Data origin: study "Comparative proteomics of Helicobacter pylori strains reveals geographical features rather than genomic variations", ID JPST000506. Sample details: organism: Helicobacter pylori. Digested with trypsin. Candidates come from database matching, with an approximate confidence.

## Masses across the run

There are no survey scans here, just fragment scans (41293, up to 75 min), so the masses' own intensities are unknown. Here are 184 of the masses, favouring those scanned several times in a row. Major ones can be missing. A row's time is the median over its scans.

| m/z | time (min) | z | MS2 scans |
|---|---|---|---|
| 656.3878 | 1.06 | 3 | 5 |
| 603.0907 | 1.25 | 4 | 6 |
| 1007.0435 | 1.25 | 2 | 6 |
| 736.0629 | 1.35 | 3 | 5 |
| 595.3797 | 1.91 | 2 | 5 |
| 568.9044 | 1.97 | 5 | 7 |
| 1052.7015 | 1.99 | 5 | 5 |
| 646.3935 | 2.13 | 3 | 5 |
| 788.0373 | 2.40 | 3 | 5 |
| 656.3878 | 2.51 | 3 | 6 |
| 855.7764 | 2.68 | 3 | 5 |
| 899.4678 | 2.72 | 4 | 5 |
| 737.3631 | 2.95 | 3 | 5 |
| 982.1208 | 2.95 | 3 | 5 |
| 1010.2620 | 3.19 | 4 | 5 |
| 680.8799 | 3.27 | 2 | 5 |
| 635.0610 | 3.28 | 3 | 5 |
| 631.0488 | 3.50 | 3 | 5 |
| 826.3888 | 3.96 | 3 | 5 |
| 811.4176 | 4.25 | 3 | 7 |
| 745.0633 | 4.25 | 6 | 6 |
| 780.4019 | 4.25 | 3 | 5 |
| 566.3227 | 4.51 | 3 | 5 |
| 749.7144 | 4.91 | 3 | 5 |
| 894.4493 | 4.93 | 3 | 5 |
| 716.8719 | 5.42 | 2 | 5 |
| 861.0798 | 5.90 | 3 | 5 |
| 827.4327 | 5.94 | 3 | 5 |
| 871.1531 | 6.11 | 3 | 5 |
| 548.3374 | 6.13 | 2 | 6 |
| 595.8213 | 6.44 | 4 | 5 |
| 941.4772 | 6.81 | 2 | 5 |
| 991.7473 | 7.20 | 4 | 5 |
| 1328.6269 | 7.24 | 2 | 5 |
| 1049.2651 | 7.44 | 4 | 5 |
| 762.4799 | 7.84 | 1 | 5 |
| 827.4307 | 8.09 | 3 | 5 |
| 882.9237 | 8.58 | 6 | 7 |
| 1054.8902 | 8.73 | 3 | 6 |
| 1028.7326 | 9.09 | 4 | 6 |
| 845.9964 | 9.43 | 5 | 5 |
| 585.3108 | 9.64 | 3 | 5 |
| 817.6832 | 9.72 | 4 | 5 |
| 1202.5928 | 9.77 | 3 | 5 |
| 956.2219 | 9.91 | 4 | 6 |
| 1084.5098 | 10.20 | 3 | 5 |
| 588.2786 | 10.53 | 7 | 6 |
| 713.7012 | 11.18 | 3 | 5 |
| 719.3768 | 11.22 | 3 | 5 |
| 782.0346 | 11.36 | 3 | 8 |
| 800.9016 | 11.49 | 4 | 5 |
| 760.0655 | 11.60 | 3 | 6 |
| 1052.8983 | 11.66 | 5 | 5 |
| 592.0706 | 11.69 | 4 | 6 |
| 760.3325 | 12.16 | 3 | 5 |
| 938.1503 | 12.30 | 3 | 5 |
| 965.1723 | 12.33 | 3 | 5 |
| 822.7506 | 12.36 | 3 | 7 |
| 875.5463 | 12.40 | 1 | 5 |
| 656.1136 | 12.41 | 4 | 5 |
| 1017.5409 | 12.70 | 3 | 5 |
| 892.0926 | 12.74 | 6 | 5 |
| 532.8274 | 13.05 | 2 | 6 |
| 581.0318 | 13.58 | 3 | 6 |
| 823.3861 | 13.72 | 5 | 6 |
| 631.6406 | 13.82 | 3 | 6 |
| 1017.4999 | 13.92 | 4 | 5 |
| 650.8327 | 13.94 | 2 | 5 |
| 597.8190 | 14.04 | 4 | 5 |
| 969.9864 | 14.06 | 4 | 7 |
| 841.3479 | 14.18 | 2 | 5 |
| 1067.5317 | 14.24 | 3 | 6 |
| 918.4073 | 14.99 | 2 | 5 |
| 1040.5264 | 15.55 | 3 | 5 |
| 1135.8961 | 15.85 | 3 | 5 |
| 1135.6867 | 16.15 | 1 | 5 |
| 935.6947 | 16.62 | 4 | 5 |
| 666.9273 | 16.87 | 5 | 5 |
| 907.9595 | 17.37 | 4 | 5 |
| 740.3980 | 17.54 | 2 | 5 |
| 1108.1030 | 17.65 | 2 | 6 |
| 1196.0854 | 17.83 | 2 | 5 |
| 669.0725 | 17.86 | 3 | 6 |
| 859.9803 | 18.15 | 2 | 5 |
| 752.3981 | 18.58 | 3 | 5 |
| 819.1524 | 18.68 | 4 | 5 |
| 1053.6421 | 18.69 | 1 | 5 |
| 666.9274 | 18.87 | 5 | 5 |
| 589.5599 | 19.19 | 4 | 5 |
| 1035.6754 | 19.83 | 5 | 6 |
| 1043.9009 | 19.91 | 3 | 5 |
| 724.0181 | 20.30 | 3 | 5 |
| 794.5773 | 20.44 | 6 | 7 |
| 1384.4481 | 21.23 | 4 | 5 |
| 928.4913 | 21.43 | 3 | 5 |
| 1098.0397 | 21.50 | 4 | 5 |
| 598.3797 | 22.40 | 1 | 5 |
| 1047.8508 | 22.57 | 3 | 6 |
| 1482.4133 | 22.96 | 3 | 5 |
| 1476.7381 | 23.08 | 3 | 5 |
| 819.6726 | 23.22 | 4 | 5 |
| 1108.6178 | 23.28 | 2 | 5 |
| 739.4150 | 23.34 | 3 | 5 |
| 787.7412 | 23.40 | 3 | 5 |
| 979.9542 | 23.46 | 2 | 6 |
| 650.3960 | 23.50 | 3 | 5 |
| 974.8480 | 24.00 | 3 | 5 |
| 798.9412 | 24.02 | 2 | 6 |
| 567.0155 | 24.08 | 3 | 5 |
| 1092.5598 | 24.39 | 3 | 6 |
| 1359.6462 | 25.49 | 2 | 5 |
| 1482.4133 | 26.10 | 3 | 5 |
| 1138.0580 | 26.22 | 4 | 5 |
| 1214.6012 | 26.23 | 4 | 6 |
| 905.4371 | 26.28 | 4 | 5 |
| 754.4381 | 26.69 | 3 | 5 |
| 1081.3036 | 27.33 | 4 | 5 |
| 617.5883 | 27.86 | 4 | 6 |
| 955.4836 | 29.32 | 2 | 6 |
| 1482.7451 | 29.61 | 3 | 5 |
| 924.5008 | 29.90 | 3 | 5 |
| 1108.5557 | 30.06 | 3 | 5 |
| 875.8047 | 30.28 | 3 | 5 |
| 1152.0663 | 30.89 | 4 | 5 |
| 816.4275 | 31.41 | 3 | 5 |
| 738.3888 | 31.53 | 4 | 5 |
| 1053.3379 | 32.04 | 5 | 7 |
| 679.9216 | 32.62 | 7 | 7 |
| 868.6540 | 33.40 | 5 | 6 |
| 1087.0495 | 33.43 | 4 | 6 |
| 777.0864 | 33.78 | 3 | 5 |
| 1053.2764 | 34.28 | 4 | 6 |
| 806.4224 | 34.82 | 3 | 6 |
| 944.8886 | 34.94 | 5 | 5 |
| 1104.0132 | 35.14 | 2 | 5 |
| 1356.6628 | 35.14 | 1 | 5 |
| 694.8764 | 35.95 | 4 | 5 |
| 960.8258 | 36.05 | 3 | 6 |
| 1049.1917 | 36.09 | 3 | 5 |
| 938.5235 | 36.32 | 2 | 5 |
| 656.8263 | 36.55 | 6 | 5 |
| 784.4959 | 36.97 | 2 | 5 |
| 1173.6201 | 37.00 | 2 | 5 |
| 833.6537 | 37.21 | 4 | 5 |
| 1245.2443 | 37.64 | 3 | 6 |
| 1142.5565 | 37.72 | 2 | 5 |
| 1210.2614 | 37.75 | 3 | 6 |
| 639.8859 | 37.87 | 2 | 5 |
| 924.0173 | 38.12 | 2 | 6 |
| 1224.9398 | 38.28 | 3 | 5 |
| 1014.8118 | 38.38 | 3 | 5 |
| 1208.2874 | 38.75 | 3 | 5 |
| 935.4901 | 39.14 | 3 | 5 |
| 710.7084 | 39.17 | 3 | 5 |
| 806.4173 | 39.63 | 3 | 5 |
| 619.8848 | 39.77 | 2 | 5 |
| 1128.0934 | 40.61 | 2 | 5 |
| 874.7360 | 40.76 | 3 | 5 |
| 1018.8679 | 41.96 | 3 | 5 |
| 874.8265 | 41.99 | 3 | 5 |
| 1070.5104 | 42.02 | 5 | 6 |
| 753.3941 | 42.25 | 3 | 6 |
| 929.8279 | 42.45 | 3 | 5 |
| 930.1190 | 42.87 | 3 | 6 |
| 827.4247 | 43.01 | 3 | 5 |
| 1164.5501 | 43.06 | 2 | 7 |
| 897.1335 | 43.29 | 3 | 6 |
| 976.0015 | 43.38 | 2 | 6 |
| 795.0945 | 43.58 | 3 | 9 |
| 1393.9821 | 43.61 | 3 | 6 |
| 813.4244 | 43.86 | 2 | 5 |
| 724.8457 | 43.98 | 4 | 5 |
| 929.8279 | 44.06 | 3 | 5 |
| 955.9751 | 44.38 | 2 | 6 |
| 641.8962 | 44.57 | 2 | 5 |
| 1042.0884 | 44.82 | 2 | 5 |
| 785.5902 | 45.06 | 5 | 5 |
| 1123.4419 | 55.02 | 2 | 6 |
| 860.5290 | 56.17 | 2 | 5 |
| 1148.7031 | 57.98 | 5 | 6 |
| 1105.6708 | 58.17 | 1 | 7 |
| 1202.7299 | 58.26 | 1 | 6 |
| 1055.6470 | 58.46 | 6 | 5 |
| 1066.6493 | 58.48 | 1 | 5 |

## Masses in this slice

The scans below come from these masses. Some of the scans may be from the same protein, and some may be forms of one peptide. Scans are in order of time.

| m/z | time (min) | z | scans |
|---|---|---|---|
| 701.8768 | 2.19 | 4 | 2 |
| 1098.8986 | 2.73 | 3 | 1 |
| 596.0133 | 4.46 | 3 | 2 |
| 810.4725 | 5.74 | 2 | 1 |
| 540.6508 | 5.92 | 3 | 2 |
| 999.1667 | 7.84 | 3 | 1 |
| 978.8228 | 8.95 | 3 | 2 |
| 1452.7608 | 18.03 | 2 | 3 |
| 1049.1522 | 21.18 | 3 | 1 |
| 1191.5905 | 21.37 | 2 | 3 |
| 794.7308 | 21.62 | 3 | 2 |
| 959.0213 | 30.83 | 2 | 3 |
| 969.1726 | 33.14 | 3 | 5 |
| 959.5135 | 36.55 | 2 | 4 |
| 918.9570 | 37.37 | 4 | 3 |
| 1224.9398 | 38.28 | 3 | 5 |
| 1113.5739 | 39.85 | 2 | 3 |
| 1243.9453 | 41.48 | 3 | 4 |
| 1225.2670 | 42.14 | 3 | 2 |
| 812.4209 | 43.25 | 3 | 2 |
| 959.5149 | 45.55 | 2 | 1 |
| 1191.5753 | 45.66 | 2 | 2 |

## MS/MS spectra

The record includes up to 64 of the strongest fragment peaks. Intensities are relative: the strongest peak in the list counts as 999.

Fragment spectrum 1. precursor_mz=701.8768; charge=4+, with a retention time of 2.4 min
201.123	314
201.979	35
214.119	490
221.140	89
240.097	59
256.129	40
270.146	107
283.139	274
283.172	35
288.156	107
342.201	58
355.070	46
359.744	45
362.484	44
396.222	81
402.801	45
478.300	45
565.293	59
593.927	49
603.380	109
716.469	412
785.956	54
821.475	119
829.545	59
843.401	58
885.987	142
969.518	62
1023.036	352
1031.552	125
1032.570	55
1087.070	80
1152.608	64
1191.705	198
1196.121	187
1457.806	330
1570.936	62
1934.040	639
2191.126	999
What each peak is: 2191.126: y18, 1934.040: y16, 214.119: b2, 716.469: y6, 1023.036: y17-NH3 2+, 1457.806: y12, 201.123: int(SL), 283.139: b3-H2O, 1191.705: y10, 1196.121: y20 2+, 885.987: y15 2+, 1031.552: y17 2+, 821.475: y14 2+, 603.380: y5, 288.156: int(SLS), 270.146: int(SLS-H2O), 396.222: b4-H2O, 1087.070: y18-H2O 2+, 1152.608: y19 2+, 829.545: y7, 785.956: y13 2+
Putative peptide: NVSLSIEQYEAIHEAYQILSK(cam)ALK
Estimated confidence: 65%
Close rivals: NVSLSIEQYEAIHEAYQILSKALK(cam) (confidence 5%)
Localization is not certain.

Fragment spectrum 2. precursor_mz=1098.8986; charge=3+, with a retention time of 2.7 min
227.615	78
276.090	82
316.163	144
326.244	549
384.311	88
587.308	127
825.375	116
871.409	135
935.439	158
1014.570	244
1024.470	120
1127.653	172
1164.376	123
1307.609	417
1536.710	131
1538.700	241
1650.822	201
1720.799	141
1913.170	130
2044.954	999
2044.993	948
What each peak is: 2044.993: y18, 326.244: b3, 1307.609: y11, 935.439: y7, 1720.799: y15, 1536.710: y13, 587.308: y4, 825.375: y14 2+
Putative peptide: LVIVSFTDYVLPNLALNDGSLDANYFQHR
Estimated confidence: 90%

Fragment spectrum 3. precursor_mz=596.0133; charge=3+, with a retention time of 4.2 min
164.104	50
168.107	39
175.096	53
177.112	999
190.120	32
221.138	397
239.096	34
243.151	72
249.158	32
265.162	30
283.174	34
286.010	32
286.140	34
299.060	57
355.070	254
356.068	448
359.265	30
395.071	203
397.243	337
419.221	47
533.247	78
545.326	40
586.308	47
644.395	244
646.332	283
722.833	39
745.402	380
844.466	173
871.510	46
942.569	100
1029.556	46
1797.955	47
What each peak is: 745.402: b6, 646.332: b5, 644.395: y6, 844.466: b7, 942.569: y9, 533.247: b4, 1029.556: b9, 871.510: y8, 545.326: y5, 286.140: int(VAD), 359.265: y3
Putative peptide: (cam)-GRFDIVVANIVADVIK
Estimated confidence: 60%
Close rivals: GRFD(cam)IVVANIVADVIK (confidence 10%)
Localization is not certain.

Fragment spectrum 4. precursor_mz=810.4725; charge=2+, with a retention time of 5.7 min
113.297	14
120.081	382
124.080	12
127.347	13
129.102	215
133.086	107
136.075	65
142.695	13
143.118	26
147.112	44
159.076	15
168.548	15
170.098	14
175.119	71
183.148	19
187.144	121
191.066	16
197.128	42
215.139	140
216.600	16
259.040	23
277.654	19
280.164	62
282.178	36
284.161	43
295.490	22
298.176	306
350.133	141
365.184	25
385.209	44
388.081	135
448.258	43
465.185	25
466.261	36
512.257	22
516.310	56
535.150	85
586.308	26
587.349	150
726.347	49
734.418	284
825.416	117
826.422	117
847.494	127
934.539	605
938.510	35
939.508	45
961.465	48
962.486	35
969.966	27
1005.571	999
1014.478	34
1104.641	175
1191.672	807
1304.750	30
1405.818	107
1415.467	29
What each peak is: 1005.571: y9, 1191.672: y11, 934.539: y8, 120.081: imm F, 298.176: b3-H2O, 734.418: y6, 1104.641: b11, 587.349: y5, 215.139: b2, 847.494: y7, 187.144: a2, 1405.818: y13, 175.119: y1, 516.310: b5, 197.128: b2-H2O, 1304.750: y12, 159.076: int(AS)
Putative peptide: ITTLSVASLFAEVIR
Estimated confidence: 99%

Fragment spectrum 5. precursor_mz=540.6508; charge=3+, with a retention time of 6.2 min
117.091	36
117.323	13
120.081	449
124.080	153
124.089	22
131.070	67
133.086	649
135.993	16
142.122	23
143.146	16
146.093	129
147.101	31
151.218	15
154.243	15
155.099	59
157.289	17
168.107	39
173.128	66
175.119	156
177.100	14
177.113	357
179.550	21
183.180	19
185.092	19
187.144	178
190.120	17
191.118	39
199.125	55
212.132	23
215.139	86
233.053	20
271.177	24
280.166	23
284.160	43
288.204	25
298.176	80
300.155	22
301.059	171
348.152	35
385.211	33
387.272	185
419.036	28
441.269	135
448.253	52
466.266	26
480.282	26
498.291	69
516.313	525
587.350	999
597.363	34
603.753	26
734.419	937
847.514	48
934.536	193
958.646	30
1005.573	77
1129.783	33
Same neutral mass as scan 4, at another charge and at about the same time. Shared peaks include scan 4's b2, y1, y5, y6, y8 and y9.
What each peak is: 587.350: y5, 734.419: y6, 516.313: y4, 120.081: imm F, 934.536: y8, 387.272: y3, 187.144: a2, 175.119: y1, 215.139: b2, 298.176: b3-H2O, 1005.573: y9, 498.291: b5-H2O, 597.363: b6-H2O, 288.204: y2, 271.177: y2-NH3, 300.155: int(AEV)
Putative peptide: ITTLSVASLFAEVIR
Estimated confidence: 99%

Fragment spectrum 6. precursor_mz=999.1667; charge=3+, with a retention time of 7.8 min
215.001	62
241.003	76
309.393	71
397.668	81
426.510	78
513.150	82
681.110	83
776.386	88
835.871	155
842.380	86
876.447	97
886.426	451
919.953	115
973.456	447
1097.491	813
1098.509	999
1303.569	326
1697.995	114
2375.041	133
What each peak is: 886.426: y7, 973.456: y8, 1303.569: y11
Putative peptide: REGVFNLLNIYM(ox)LLSNESPENIEER
Estimated confidence: 60%

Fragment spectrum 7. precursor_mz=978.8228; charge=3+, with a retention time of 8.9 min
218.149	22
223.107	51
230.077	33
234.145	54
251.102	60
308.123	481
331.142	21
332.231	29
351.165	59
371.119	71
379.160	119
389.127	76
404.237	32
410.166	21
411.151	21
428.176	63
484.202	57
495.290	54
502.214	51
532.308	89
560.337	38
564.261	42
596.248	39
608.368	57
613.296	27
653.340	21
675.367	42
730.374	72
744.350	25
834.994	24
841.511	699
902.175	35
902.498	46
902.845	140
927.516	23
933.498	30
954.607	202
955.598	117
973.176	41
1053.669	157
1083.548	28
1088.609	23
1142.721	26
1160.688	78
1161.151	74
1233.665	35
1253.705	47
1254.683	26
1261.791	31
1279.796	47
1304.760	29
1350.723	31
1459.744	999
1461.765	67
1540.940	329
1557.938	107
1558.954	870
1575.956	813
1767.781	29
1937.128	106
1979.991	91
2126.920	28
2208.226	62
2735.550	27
What each peak is: 1459.744: y11, 389.127: b4, 730.374: y11 2+, 371.119: b4-H2O, 484.202: b5-H2O, 608.368: y4, 495.290: y3, 502.214: b5, 1233.665: y9, 332.231: y2, 331.142: int(GLC(cam))
Putative peptide: DGDTILVGGFGLC(cam)GIPEYAIDYIYK(cam)K
Estimated confidence: 35%

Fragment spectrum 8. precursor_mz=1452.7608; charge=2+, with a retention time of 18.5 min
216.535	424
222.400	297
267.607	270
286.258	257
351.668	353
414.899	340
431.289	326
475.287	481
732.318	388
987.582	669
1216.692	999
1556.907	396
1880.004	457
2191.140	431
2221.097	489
What each peak is: 1216.692: y11, 987.582: y9, 475.287: y4, 1556.907: y14
Putative peptide: TTTSVIDTTNDAQNLLTQAQTIVNTLK
Estimated confidence: 60%

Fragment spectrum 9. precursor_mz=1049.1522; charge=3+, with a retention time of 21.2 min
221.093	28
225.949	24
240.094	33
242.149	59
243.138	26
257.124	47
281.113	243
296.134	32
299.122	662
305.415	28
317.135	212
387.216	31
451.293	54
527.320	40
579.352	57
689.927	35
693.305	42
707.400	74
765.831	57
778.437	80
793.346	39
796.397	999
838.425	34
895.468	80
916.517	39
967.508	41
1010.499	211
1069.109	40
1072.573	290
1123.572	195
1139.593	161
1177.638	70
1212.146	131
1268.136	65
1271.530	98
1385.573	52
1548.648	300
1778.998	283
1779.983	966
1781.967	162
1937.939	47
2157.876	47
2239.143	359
What each peak is: 796.397: y7, 1548.648: b14, 1010.499: y9, 1123.572: y10, 1271.530: b12, 895.468: y8, 765.831: b14-H2O 2+, 1385.573: b13, 693.305: b13 2+, 296.134: b2
Putative peptide: TH(cam)ADSSDSATLQNYIETMLDVPFGQYGK
Estimated confidence: 25%
Close rivals: (cam)-THADSSDSATLQNYIETMLDVPFGQYGK (confidence 10%)
Localization is not certain.

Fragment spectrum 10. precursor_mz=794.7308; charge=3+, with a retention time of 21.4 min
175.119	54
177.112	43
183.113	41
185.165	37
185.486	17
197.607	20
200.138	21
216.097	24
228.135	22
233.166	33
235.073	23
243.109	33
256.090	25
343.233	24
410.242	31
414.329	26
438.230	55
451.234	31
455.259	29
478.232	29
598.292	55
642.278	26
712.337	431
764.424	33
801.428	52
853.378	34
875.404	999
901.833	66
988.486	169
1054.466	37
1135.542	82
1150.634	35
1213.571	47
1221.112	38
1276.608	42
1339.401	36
What each peak is: 875.404: y6, 712.337: y5, 988.486: y7, 1135.542: y8, 598.292: y4, 438.230: b5-NH3, 175.119: y1, 801.428: b8-NH3, 243.109: int(GAN), 451.234: y3, 455.259: b5, 228.135: b3, 200.138: a3
Putative peptide: VGANLVTYGVGTDFLYNFFER
Estimated confidence: 90%

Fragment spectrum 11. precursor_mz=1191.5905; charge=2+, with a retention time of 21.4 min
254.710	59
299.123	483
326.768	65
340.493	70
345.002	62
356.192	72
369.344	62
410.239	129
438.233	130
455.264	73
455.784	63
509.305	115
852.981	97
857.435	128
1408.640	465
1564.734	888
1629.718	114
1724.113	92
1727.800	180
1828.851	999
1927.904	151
What each peak is: 1828.851: y15, 1564.734: y13, 1408.640: y11, 1727.800: y14, 1927.904: y16, 438.233: b5-NH3, 857.435: b9-H2O, 455.264: b5, 356.192: int(GANL)
Putative peptide: VGANLVTYGVGTDFLYNFFER
Estimated confidence: 90%

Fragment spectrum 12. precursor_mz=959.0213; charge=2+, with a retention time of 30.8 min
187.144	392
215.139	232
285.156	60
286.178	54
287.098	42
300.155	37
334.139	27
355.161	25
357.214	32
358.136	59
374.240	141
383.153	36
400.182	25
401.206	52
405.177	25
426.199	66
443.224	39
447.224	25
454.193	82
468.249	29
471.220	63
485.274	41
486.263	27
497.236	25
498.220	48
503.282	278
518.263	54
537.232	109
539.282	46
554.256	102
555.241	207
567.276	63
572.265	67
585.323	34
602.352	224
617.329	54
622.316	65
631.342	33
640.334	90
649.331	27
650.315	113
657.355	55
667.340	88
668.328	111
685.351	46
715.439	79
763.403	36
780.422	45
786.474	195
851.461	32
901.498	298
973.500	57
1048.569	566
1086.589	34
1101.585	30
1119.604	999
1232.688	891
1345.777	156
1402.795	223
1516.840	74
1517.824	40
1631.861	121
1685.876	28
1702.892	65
What each peak is: 1119.604: y10, 1232.688: y11, 1048.569: y9, 187.144: a2, 901.498: y8, 503.282: y4, 215.139: b2, 602.352: y5, 1402.795: y13, 555.241: b6-NH3, 786.474: y7, 1345.777: y12, 374.240: y3, 1631.861: y15, 668.328: b7-NH3, 554.256: b6-H2O, 667.340: b7-H2O, 715.439: y6, 1516.840: y14, 572.265: b6, 1702.892: y16, 285.156: int(NGL), 358.136: int(ADNG), 657.355: a7, 286.178: b3, 401.206: b4, 498.220: b5-NH3, 685.351: b7, 780.422: b8-H2O, 287.098: int(DNG), 485.274: y4-H2O, 300.155: int(IAD), 585.323: y5-NH3, 851.461: b9-H2O, 357.214: y3-NH3, 1101.585: y10-H2O, 1685.876: y16-NH3, 334.139: int(AFD), 405.177: int(AFDA), 447.224: int(LAFD), 497.236: b5-H2O, 400.182: int(DNGL)
Putative peptide: TIADNGLLAFDALVENLK
Estimated confidence: 99%

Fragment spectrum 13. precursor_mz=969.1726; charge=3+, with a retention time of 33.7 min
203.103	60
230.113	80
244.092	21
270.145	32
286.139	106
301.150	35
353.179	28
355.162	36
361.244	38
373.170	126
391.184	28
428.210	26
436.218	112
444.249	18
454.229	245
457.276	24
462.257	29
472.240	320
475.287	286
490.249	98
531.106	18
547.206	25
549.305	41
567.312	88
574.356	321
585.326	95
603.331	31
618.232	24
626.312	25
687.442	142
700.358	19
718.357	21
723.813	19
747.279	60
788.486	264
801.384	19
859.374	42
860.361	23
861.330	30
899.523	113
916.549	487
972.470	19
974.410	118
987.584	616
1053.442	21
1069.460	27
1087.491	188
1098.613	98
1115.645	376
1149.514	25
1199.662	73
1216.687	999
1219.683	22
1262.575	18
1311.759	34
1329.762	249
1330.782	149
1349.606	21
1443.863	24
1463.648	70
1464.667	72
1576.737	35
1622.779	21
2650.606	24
What each peak is: 1216.687: y11, 987.584: y9, 916.549: y8, 1115.645: y10, 574.356: y5, 472.240: b5-H2O, 475.287: y4, 788.486: y7, 1329.762: y12, 687.442: y6, 373.170: b4-H2O, 899.523: y8-NH3, 286.139: b3-H2O, 490.249: b5, 1098.613: y10-NH3, 585.326: b6-H2O, 230.113: int(TQ), 1199.662: y11-NH3, 1463.648: b14, 203.103: b2, 361.244: y3, 301.150: int(TQA), 1576.737: b15, 1311.759: y12-H2O, 603.331: b6, 462.257: a5, 391.184: b4, 1149.514: b11, 457.276: y4-H2O, 244.092: int(Q(deam)N), 718.357: b7, 1349.606: b13, 700.358: b7-H2O
Putative peptide: TTTSVIDTTNDAQ(deam)NLLTQAQTIVNTLK
Estimated confidence: 60%
Close rivals: TTTSVIDTTN(deam)DAQNLLTQAQTIVNTLK (confidence 25%); TTTSVIDTTNDAQN(deam)LLTQAQTIVNTLK (confidence 10%)
Localization is not certain.

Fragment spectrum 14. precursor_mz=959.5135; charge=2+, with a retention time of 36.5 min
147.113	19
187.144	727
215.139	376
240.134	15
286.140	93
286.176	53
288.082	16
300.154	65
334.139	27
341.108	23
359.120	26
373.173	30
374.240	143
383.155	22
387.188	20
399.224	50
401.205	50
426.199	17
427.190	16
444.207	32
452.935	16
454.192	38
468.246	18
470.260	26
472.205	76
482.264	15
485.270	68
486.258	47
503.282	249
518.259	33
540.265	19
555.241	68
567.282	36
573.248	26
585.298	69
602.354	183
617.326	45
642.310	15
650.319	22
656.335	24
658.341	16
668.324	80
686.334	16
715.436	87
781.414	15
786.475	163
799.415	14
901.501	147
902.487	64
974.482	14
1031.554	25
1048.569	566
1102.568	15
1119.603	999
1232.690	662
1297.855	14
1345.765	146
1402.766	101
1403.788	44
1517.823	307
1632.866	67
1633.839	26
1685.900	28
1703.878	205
Compared with scan 12, this peptide measures about 0.98 Da heavier. The peaks in common include that scan's y5, y6, y7, y8, y9, y10, y11 and y12. Shifted by that mass: scan 12's b6 to 573.248, b7 to 686.334, y14 to 1517.823, y15 to 1632.866, y16 to 1703.878.
What each peak is: 1119.603: y10, 187.144: a2, 1232.690: y11, 1048.569: y9, 215.139: b2, 1517.823: y14, 503.282: y4, 1703.878: y16, 602.354: y5, 786.475: y7, 901.501: y8, 1345.765: y12, 374.240: y3, 286.140: int(N(deam)GL), 715.436: y6, 668.324: b7-H2O, 485.270: y4-H2O, 555.241: b6-H2O, 1632.866: y15, 300.154: int(IAD), 286.176: b3, 399.224: int(N(deam)GLL), 401.205: b4, 486.258: y4-NH3, 334.139: int(AFD), 573.248: b6, 359.120: int(ADN(deam)G), 1031.554: y9-NH3, 147.113: y1, 658.341: a7, 686.334: b7, 288.082: int(DN(deam)G), 1102.568: y10-NH3, 781.414: b8-H2O, 799.415: b8
Putative peptide: TIADN(deam)GLLAFDALVENLK
Estimated confidence: 75%

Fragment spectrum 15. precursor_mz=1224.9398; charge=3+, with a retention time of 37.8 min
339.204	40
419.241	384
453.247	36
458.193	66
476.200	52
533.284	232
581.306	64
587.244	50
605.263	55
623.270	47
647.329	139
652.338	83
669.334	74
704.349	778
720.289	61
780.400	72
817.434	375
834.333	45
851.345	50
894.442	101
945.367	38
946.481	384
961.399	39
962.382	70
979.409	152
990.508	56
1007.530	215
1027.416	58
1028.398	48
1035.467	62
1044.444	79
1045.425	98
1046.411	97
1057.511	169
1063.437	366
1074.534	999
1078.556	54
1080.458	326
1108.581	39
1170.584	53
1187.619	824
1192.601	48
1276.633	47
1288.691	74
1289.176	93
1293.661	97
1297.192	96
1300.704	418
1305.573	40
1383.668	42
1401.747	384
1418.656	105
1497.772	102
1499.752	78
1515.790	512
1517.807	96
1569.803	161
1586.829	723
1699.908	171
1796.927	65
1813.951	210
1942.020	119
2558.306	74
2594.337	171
What each peak is: 1074.534: y9, 1187.619: y10, 704.349: y6, 1586.829: y14, 1515.790: y13, 1300.704: y11, 946.481: y8, 419.241: y3, 1401.747: y12, 817.434: y7, 1063.437: b10-NH3, 1080.458: b10, 533.284: y4, 1813.951: y16, 1699.908: y15, 1057.511: y9-NH3, 1569.803: y14-NH3, 979.409: b9, 647.329: y5, 1942.020: y17, 1418.656: b13, 1497.772: y13-H2O, 1297.192: y23 2+, 652.338: int(PQINQA), 962.382: b9-NH3, 458.193: b5-H2O, 1796.927: y16-NH3, 581.306: int(PQINQ), 720.289: b7-NH3, 605.263: b6-H2O, 1170.584: y10-NH3, 476.200: b5, 851.345: b8, 623.270: b6, 834.333: b8-NH3, 1305.573: b12, 339.204: int(PQI), 961.399: b9-H2O, 453.247: int(PQIN)
Putative peptide: TSTADFNNQTPQINQAQNLANTLIQELGNNPFR
Estimated confidence: 99%

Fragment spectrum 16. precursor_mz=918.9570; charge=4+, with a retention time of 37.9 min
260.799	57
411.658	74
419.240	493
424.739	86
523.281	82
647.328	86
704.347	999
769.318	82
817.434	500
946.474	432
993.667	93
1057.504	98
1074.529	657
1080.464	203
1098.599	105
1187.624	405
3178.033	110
Same neutral mass as scan 15, at another charge and at about the same time. Recurring here: scan 15's b10, y3, y5, y6, y7, y8, y9 and y10.
What each peak is: 704.347: y6, 1074.529: y9, 817.434: y7, 419.240: y3, 946.474: y8, 1187.624: y10, 1080.464: b10, 1057.504: y9-NH3, 647.328: y5
Putative peptide: TSTADFNNQTPQINQAQNLANTLIQELGNNPFR
Estimated confidence: 90%

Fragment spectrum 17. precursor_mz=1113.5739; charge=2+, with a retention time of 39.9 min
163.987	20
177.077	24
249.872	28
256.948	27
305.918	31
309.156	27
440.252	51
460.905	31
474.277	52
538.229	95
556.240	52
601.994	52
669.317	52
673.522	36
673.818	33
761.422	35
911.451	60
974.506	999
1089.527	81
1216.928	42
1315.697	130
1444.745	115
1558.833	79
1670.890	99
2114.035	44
What each peak is: 974.506: y8, 1315.697: y11, 1444.745: y12, 1670.890: y14, 538.229: b6-H2O, 1089.527: y9, 911.451: b9, 669.317: b7, 556.240: b6, 440.252: int(PASAL)
Putative peptide: (cam)-GDPASALLEILDPEQNIAFR
Estimated confidence: 35%

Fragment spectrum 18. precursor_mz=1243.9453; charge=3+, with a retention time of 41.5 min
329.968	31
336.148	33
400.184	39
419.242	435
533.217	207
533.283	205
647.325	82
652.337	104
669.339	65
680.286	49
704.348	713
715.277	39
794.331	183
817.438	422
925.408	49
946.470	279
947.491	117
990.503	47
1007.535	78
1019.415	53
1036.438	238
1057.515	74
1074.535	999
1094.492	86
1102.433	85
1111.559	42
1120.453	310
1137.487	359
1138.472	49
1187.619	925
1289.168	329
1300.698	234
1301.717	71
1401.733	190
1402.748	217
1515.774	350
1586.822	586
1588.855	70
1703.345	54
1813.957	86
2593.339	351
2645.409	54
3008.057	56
What each peak is: 1074.535: y9, 1187.619: y10, 704.348: y6, 1586.822: y14, 419.242: y3, 817.438: y7, 1137.487: b10, 2593.339: y23, 1515.774: y13, 1120.453: b10-NH3, 946.470: y8, 1036.438: b9, 1300.698: y11, 1402.748: y25-H2O 2+, 533.217: b5, 533.283: y4, 1401.733: y12, 794.331: b7, 652.337: int(PQINQA), 1813.957: y16, 647.325: y5, 1057.515: y9-NH3, 1019.415: b9-NH3, 680.286: b6, 400.184: b4-H2O
Putative peptide: (cam)-TSTADFNNQTPQINQAQNLANTLIQELGNNPFR
Estimated confidence: 35%
Close rivals: TSTAD(cam)FNNQTPQINQAQNLANTLIQELGNNPFR (confidence 10%)
Localization is not certain.

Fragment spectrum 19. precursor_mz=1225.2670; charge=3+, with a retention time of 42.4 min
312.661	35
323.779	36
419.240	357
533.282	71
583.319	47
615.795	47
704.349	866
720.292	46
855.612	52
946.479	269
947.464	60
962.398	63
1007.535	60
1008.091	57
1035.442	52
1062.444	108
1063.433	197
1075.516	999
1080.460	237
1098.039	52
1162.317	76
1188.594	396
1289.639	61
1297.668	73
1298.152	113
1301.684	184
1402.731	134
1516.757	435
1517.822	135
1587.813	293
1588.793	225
Relative to scan 16, the neutral mass is about 0.98 Da heavier. Recurring here: that scan's b10, y3, y6 and y8. Shifted by that mass: that scan's y9 to 1075.516, y10 to 1188.594.
What each peak is: 1075.516: y9, 704.349: y6, 1188.594: y10, 419.240: y3, 1587.813: y14, 946.479: y8, 1080.460: b10, 1063.433: b10-NH3, 1301.684: y11, 1402.731: y12, 1062.444: b10-H2O, 1297.668: y23 2+, 533.282: y4
Putative peptide: TSTADFNNQTPQINQAQNLANTLIQ(deam)ELGNNPFR
Estimated confidence: 90%

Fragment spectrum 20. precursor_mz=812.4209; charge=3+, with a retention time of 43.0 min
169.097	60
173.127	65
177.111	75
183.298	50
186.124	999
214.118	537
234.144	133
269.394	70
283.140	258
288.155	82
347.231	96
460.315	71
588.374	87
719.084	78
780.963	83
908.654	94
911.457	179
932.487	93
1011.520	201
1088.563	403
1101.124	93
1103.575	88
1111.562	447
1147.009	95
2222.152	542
What each peak is: 186.124: a2, 2222.152: y19, 214.118: b2, 1111.562: y19 2+, 1088.563: y9, 283.140: b3-H2O, 1011.520: y17 2+, 911.457: y15 2+, 234.144: y2, 347.231: y3, 588.374: y5, 288.155: int(SLS), 460.315: y4
Putative peptide: NVSLSIEQYEAIHEAYQILSK
Estimated confidence: 90%

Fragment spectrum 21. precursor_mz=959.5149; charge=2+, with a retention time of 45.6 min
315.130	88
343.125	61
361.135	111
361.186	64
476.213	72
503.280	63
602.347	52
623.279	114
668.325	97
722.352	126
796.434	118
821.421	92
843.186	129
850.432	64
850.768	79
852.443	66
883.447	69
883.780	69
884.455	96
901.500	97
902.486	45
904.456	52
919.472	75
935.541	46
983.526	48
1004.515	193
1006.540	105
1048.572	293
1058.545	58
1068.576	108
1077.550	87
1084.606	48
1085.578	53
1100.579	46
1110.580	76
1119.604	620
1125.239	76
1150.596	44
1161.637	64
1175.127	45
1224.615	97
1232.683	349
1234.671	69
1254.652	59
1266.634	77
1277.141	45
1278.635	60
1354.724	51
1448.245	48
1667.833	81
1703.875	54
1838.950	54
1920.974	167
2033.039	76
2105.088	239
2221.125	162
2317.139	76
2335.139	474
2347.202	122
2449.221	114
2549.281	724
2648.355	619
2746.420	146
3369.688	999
Compared with scan 12, this peptide measures about 0.99 Da heavier. Shared peaks include scan 12's y4, y5, y8, y9, y10 and y11. Shifted by that mass: scan 12's y16 to 1703.875.
What each peak is: 1119.604: y10, 1232.683: y11, 1048.572: y9, 668.325: b7-H2O, 901.500: y8, 852.443: y16 2+, 503.280: y4, 1703.875: y16, 602.347: y5
Putative peptide: TIADN(deam)GLLAFDALVENLK
Estimated confidence: 85%

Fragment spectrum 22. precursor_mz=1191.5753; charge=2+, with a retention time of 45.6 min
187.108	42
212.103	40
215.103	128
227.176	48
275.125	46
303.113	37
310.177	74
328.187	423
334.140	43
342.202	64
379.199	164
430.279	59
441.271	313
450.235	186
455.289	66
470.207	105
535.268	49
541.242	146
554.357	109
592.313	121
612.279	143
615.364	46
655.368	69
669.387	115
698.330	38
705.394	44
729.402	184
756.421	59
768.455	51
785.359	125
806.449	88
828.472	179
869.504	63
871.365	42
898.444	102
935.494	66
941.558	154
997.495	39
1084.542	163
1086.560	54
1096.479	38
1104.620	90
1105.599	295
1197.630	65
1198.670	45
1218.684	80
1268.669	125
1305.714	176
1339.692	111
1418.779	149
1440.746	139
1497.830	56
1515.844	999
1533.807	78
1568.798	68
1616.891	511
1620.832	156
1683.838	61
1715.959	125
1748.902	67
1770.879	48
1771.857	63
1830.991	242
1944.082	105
What each peak is: 1084.542: y9, 541.242: b5, 612.279: b6, 1440.746: y13, 1268.669: y11, 785.359: y6, 1339.692: y12, 470.207: b4, 898.444: y7, 310.177: b3, 1568.798: y15, 1197.630: y10, 1683.838: y16, 535.268: y4, 1770.879: y17, 275.125: y2-H2O, 871.365: b9, 997.495: y8, 698.330: y5, 1096.479: b12-H2O, 303.113: int(C(cam)AA)
Putative peptide: (pyro)-QVVC(cam)AASDGATAALSVISYLEHH
Estimated confidence: 99%

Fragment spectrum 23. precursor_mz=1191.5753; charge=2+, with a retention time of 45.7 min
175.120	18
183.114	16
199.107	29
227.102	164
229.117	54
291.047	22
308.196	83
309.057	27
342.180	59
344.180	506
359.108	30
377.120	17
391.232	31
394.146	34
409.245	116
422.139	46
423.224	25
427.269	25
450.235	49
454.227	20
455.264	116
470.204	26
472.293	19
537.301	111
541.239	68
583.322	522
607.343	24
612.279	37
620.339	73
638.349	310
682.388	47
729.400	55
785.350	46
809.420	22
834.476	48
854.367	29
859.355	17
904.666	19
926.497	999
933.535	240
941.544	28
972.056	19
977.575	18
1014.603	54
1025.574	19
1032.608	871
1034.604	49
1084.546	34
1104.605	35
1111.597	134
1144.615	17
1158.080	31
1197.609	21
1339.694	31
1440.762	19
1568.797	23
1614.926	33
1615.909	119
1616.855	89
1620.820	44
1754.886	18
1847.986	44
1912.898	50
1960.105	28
Same precursor as scan 22 and at about the same time. Recurring here: that scan's b5, b6, y6, y9, y10, y12, y13 and y15.
What each peak is: 541.239: b5, 1912.898: y19, 785.350: y6, 612.279: b6, 1084.546: y9, 1339.694: y12, 470.204: b4, 1568.797: y15, 1197.609: y10, 1440.762: y13, 183.114: a2
Putative peptide: (pyro)-QVVC(cam)AASDGATAALSVISYLEHH
Estimated confidence: 90%

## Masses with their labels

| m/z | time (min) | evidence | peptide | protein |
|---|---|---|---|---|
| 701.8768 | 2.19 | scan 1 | NVSLSIEQYEAIHEAYQILSK(cam)ALK (uncertain) | hopQ, if the peptide is right |
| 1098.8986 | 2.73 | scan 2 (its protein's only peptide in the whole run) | LVIVSFTDYVLPNLALNDGSLDANYFQHR | Lipoprotein (A0A6F8EFL8) (rests on one peptide) |
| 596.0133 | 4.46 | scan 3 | (cam)-GRFDIVVANIVADVIK (uncertain) | prmA, if the peptide is right |
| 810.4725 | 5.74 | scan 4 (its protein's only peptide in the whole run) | ITTLSVASLFAEVIR | a variant or close relative of prs (rests on one peptide) |
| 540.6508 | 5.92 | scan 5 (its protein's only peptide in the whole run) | ITTLSVASLFAEVIR | a variant or close relative of prs (rests on one peptide) |
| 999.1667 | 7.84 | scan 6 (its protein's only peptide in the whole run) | REGVFNLLNIYM(ox)LLSNESPENIEER (uncertain) | trpS, if the peptide is right (rests on one peptide) |
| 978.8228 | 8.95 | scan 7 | DGDTILVGGFGLC(cam)GIPEYAIDYIYK(cam)K (only a guess) | scoA, if the peptide is right |
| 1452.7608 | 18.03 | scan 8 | TTTSVIDTTNDAQNLLTQAQTIVNTLK (uncertain) | hopQ, if the peptide is right |
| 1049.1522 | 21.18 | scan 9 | TH(cam)ADSSDSATLQNYIETMLDVPFGQYGK (only a guess) | lon, if the peptide is right |
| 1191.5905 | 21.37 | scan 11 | VGANLVTYGVGTDFLYNFFER | hopF |
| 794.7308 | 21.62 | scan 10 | VGANLVTYGVGTDFLYNFFER | hopF |
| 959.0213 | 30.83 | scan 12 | TIADNGLLAFDALVENLK | Nickel-dependent hydrogenase large subunit (A0A7K1P1Y1) |
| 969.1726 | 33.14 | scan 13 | TTTSVIDTTNDAQ(deam)NLLTQAQTIVNTLK (site uncertain) | hopQ |
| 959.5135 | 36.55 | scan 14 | TIADN(deam)GLLAFDALVENLK (uncertain) | Nickel-dependent hydrogenase large subunit (A0A7K1P1Y1), if the peptide is right |
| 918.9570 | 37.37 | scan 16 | TSTADFNNQTPQINQAQNLANTLIQELGNNPFR | a variant or close relative of hopQ |
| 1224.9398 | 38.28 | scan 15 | TSTADFNNQTPQINQAQNLANTLIQELGNNPFR | a variant or close relative of hopQ |
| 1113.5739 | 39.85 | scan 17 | (cam)-GDPASALLEILDPEQNIAFR (only a guess) | lon, if the peptide is right |
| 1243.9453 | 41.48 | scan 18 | (cam)-TSTADFNNQTPQINQAQNLANTLIQELGNNPFR (only a guess) | a variant or close relative of hopQ, if the peptide is right |
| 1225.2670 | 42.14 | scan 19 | TSTADFNNQTPQINQAQNLANTLIQ(deam)ELGNNPFR | a variant or close relative of hopQ |
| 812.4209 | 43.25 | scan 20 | NVSLSIEQYEAIHEAYQILSK | hopQ |
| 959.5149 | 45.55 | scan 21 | TIADN(deam)GLLAFDALVENLK | Nickel-dependent hydrogenase large subunit (A0A7K1P1Y1) |
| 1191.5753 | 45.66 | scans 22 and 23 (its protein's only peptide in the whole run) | (pyro)-QVVC(cam)AASDGATAALSVISYLEHH | trxB (rests on one peptide) |

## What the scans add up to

- Scans 13, 15, 16, 19 and 20: 3 peptides of HopQ (hopQ, Q3KRW5) or of its close relatives. Scans 1, 8 and 18 may belong here too.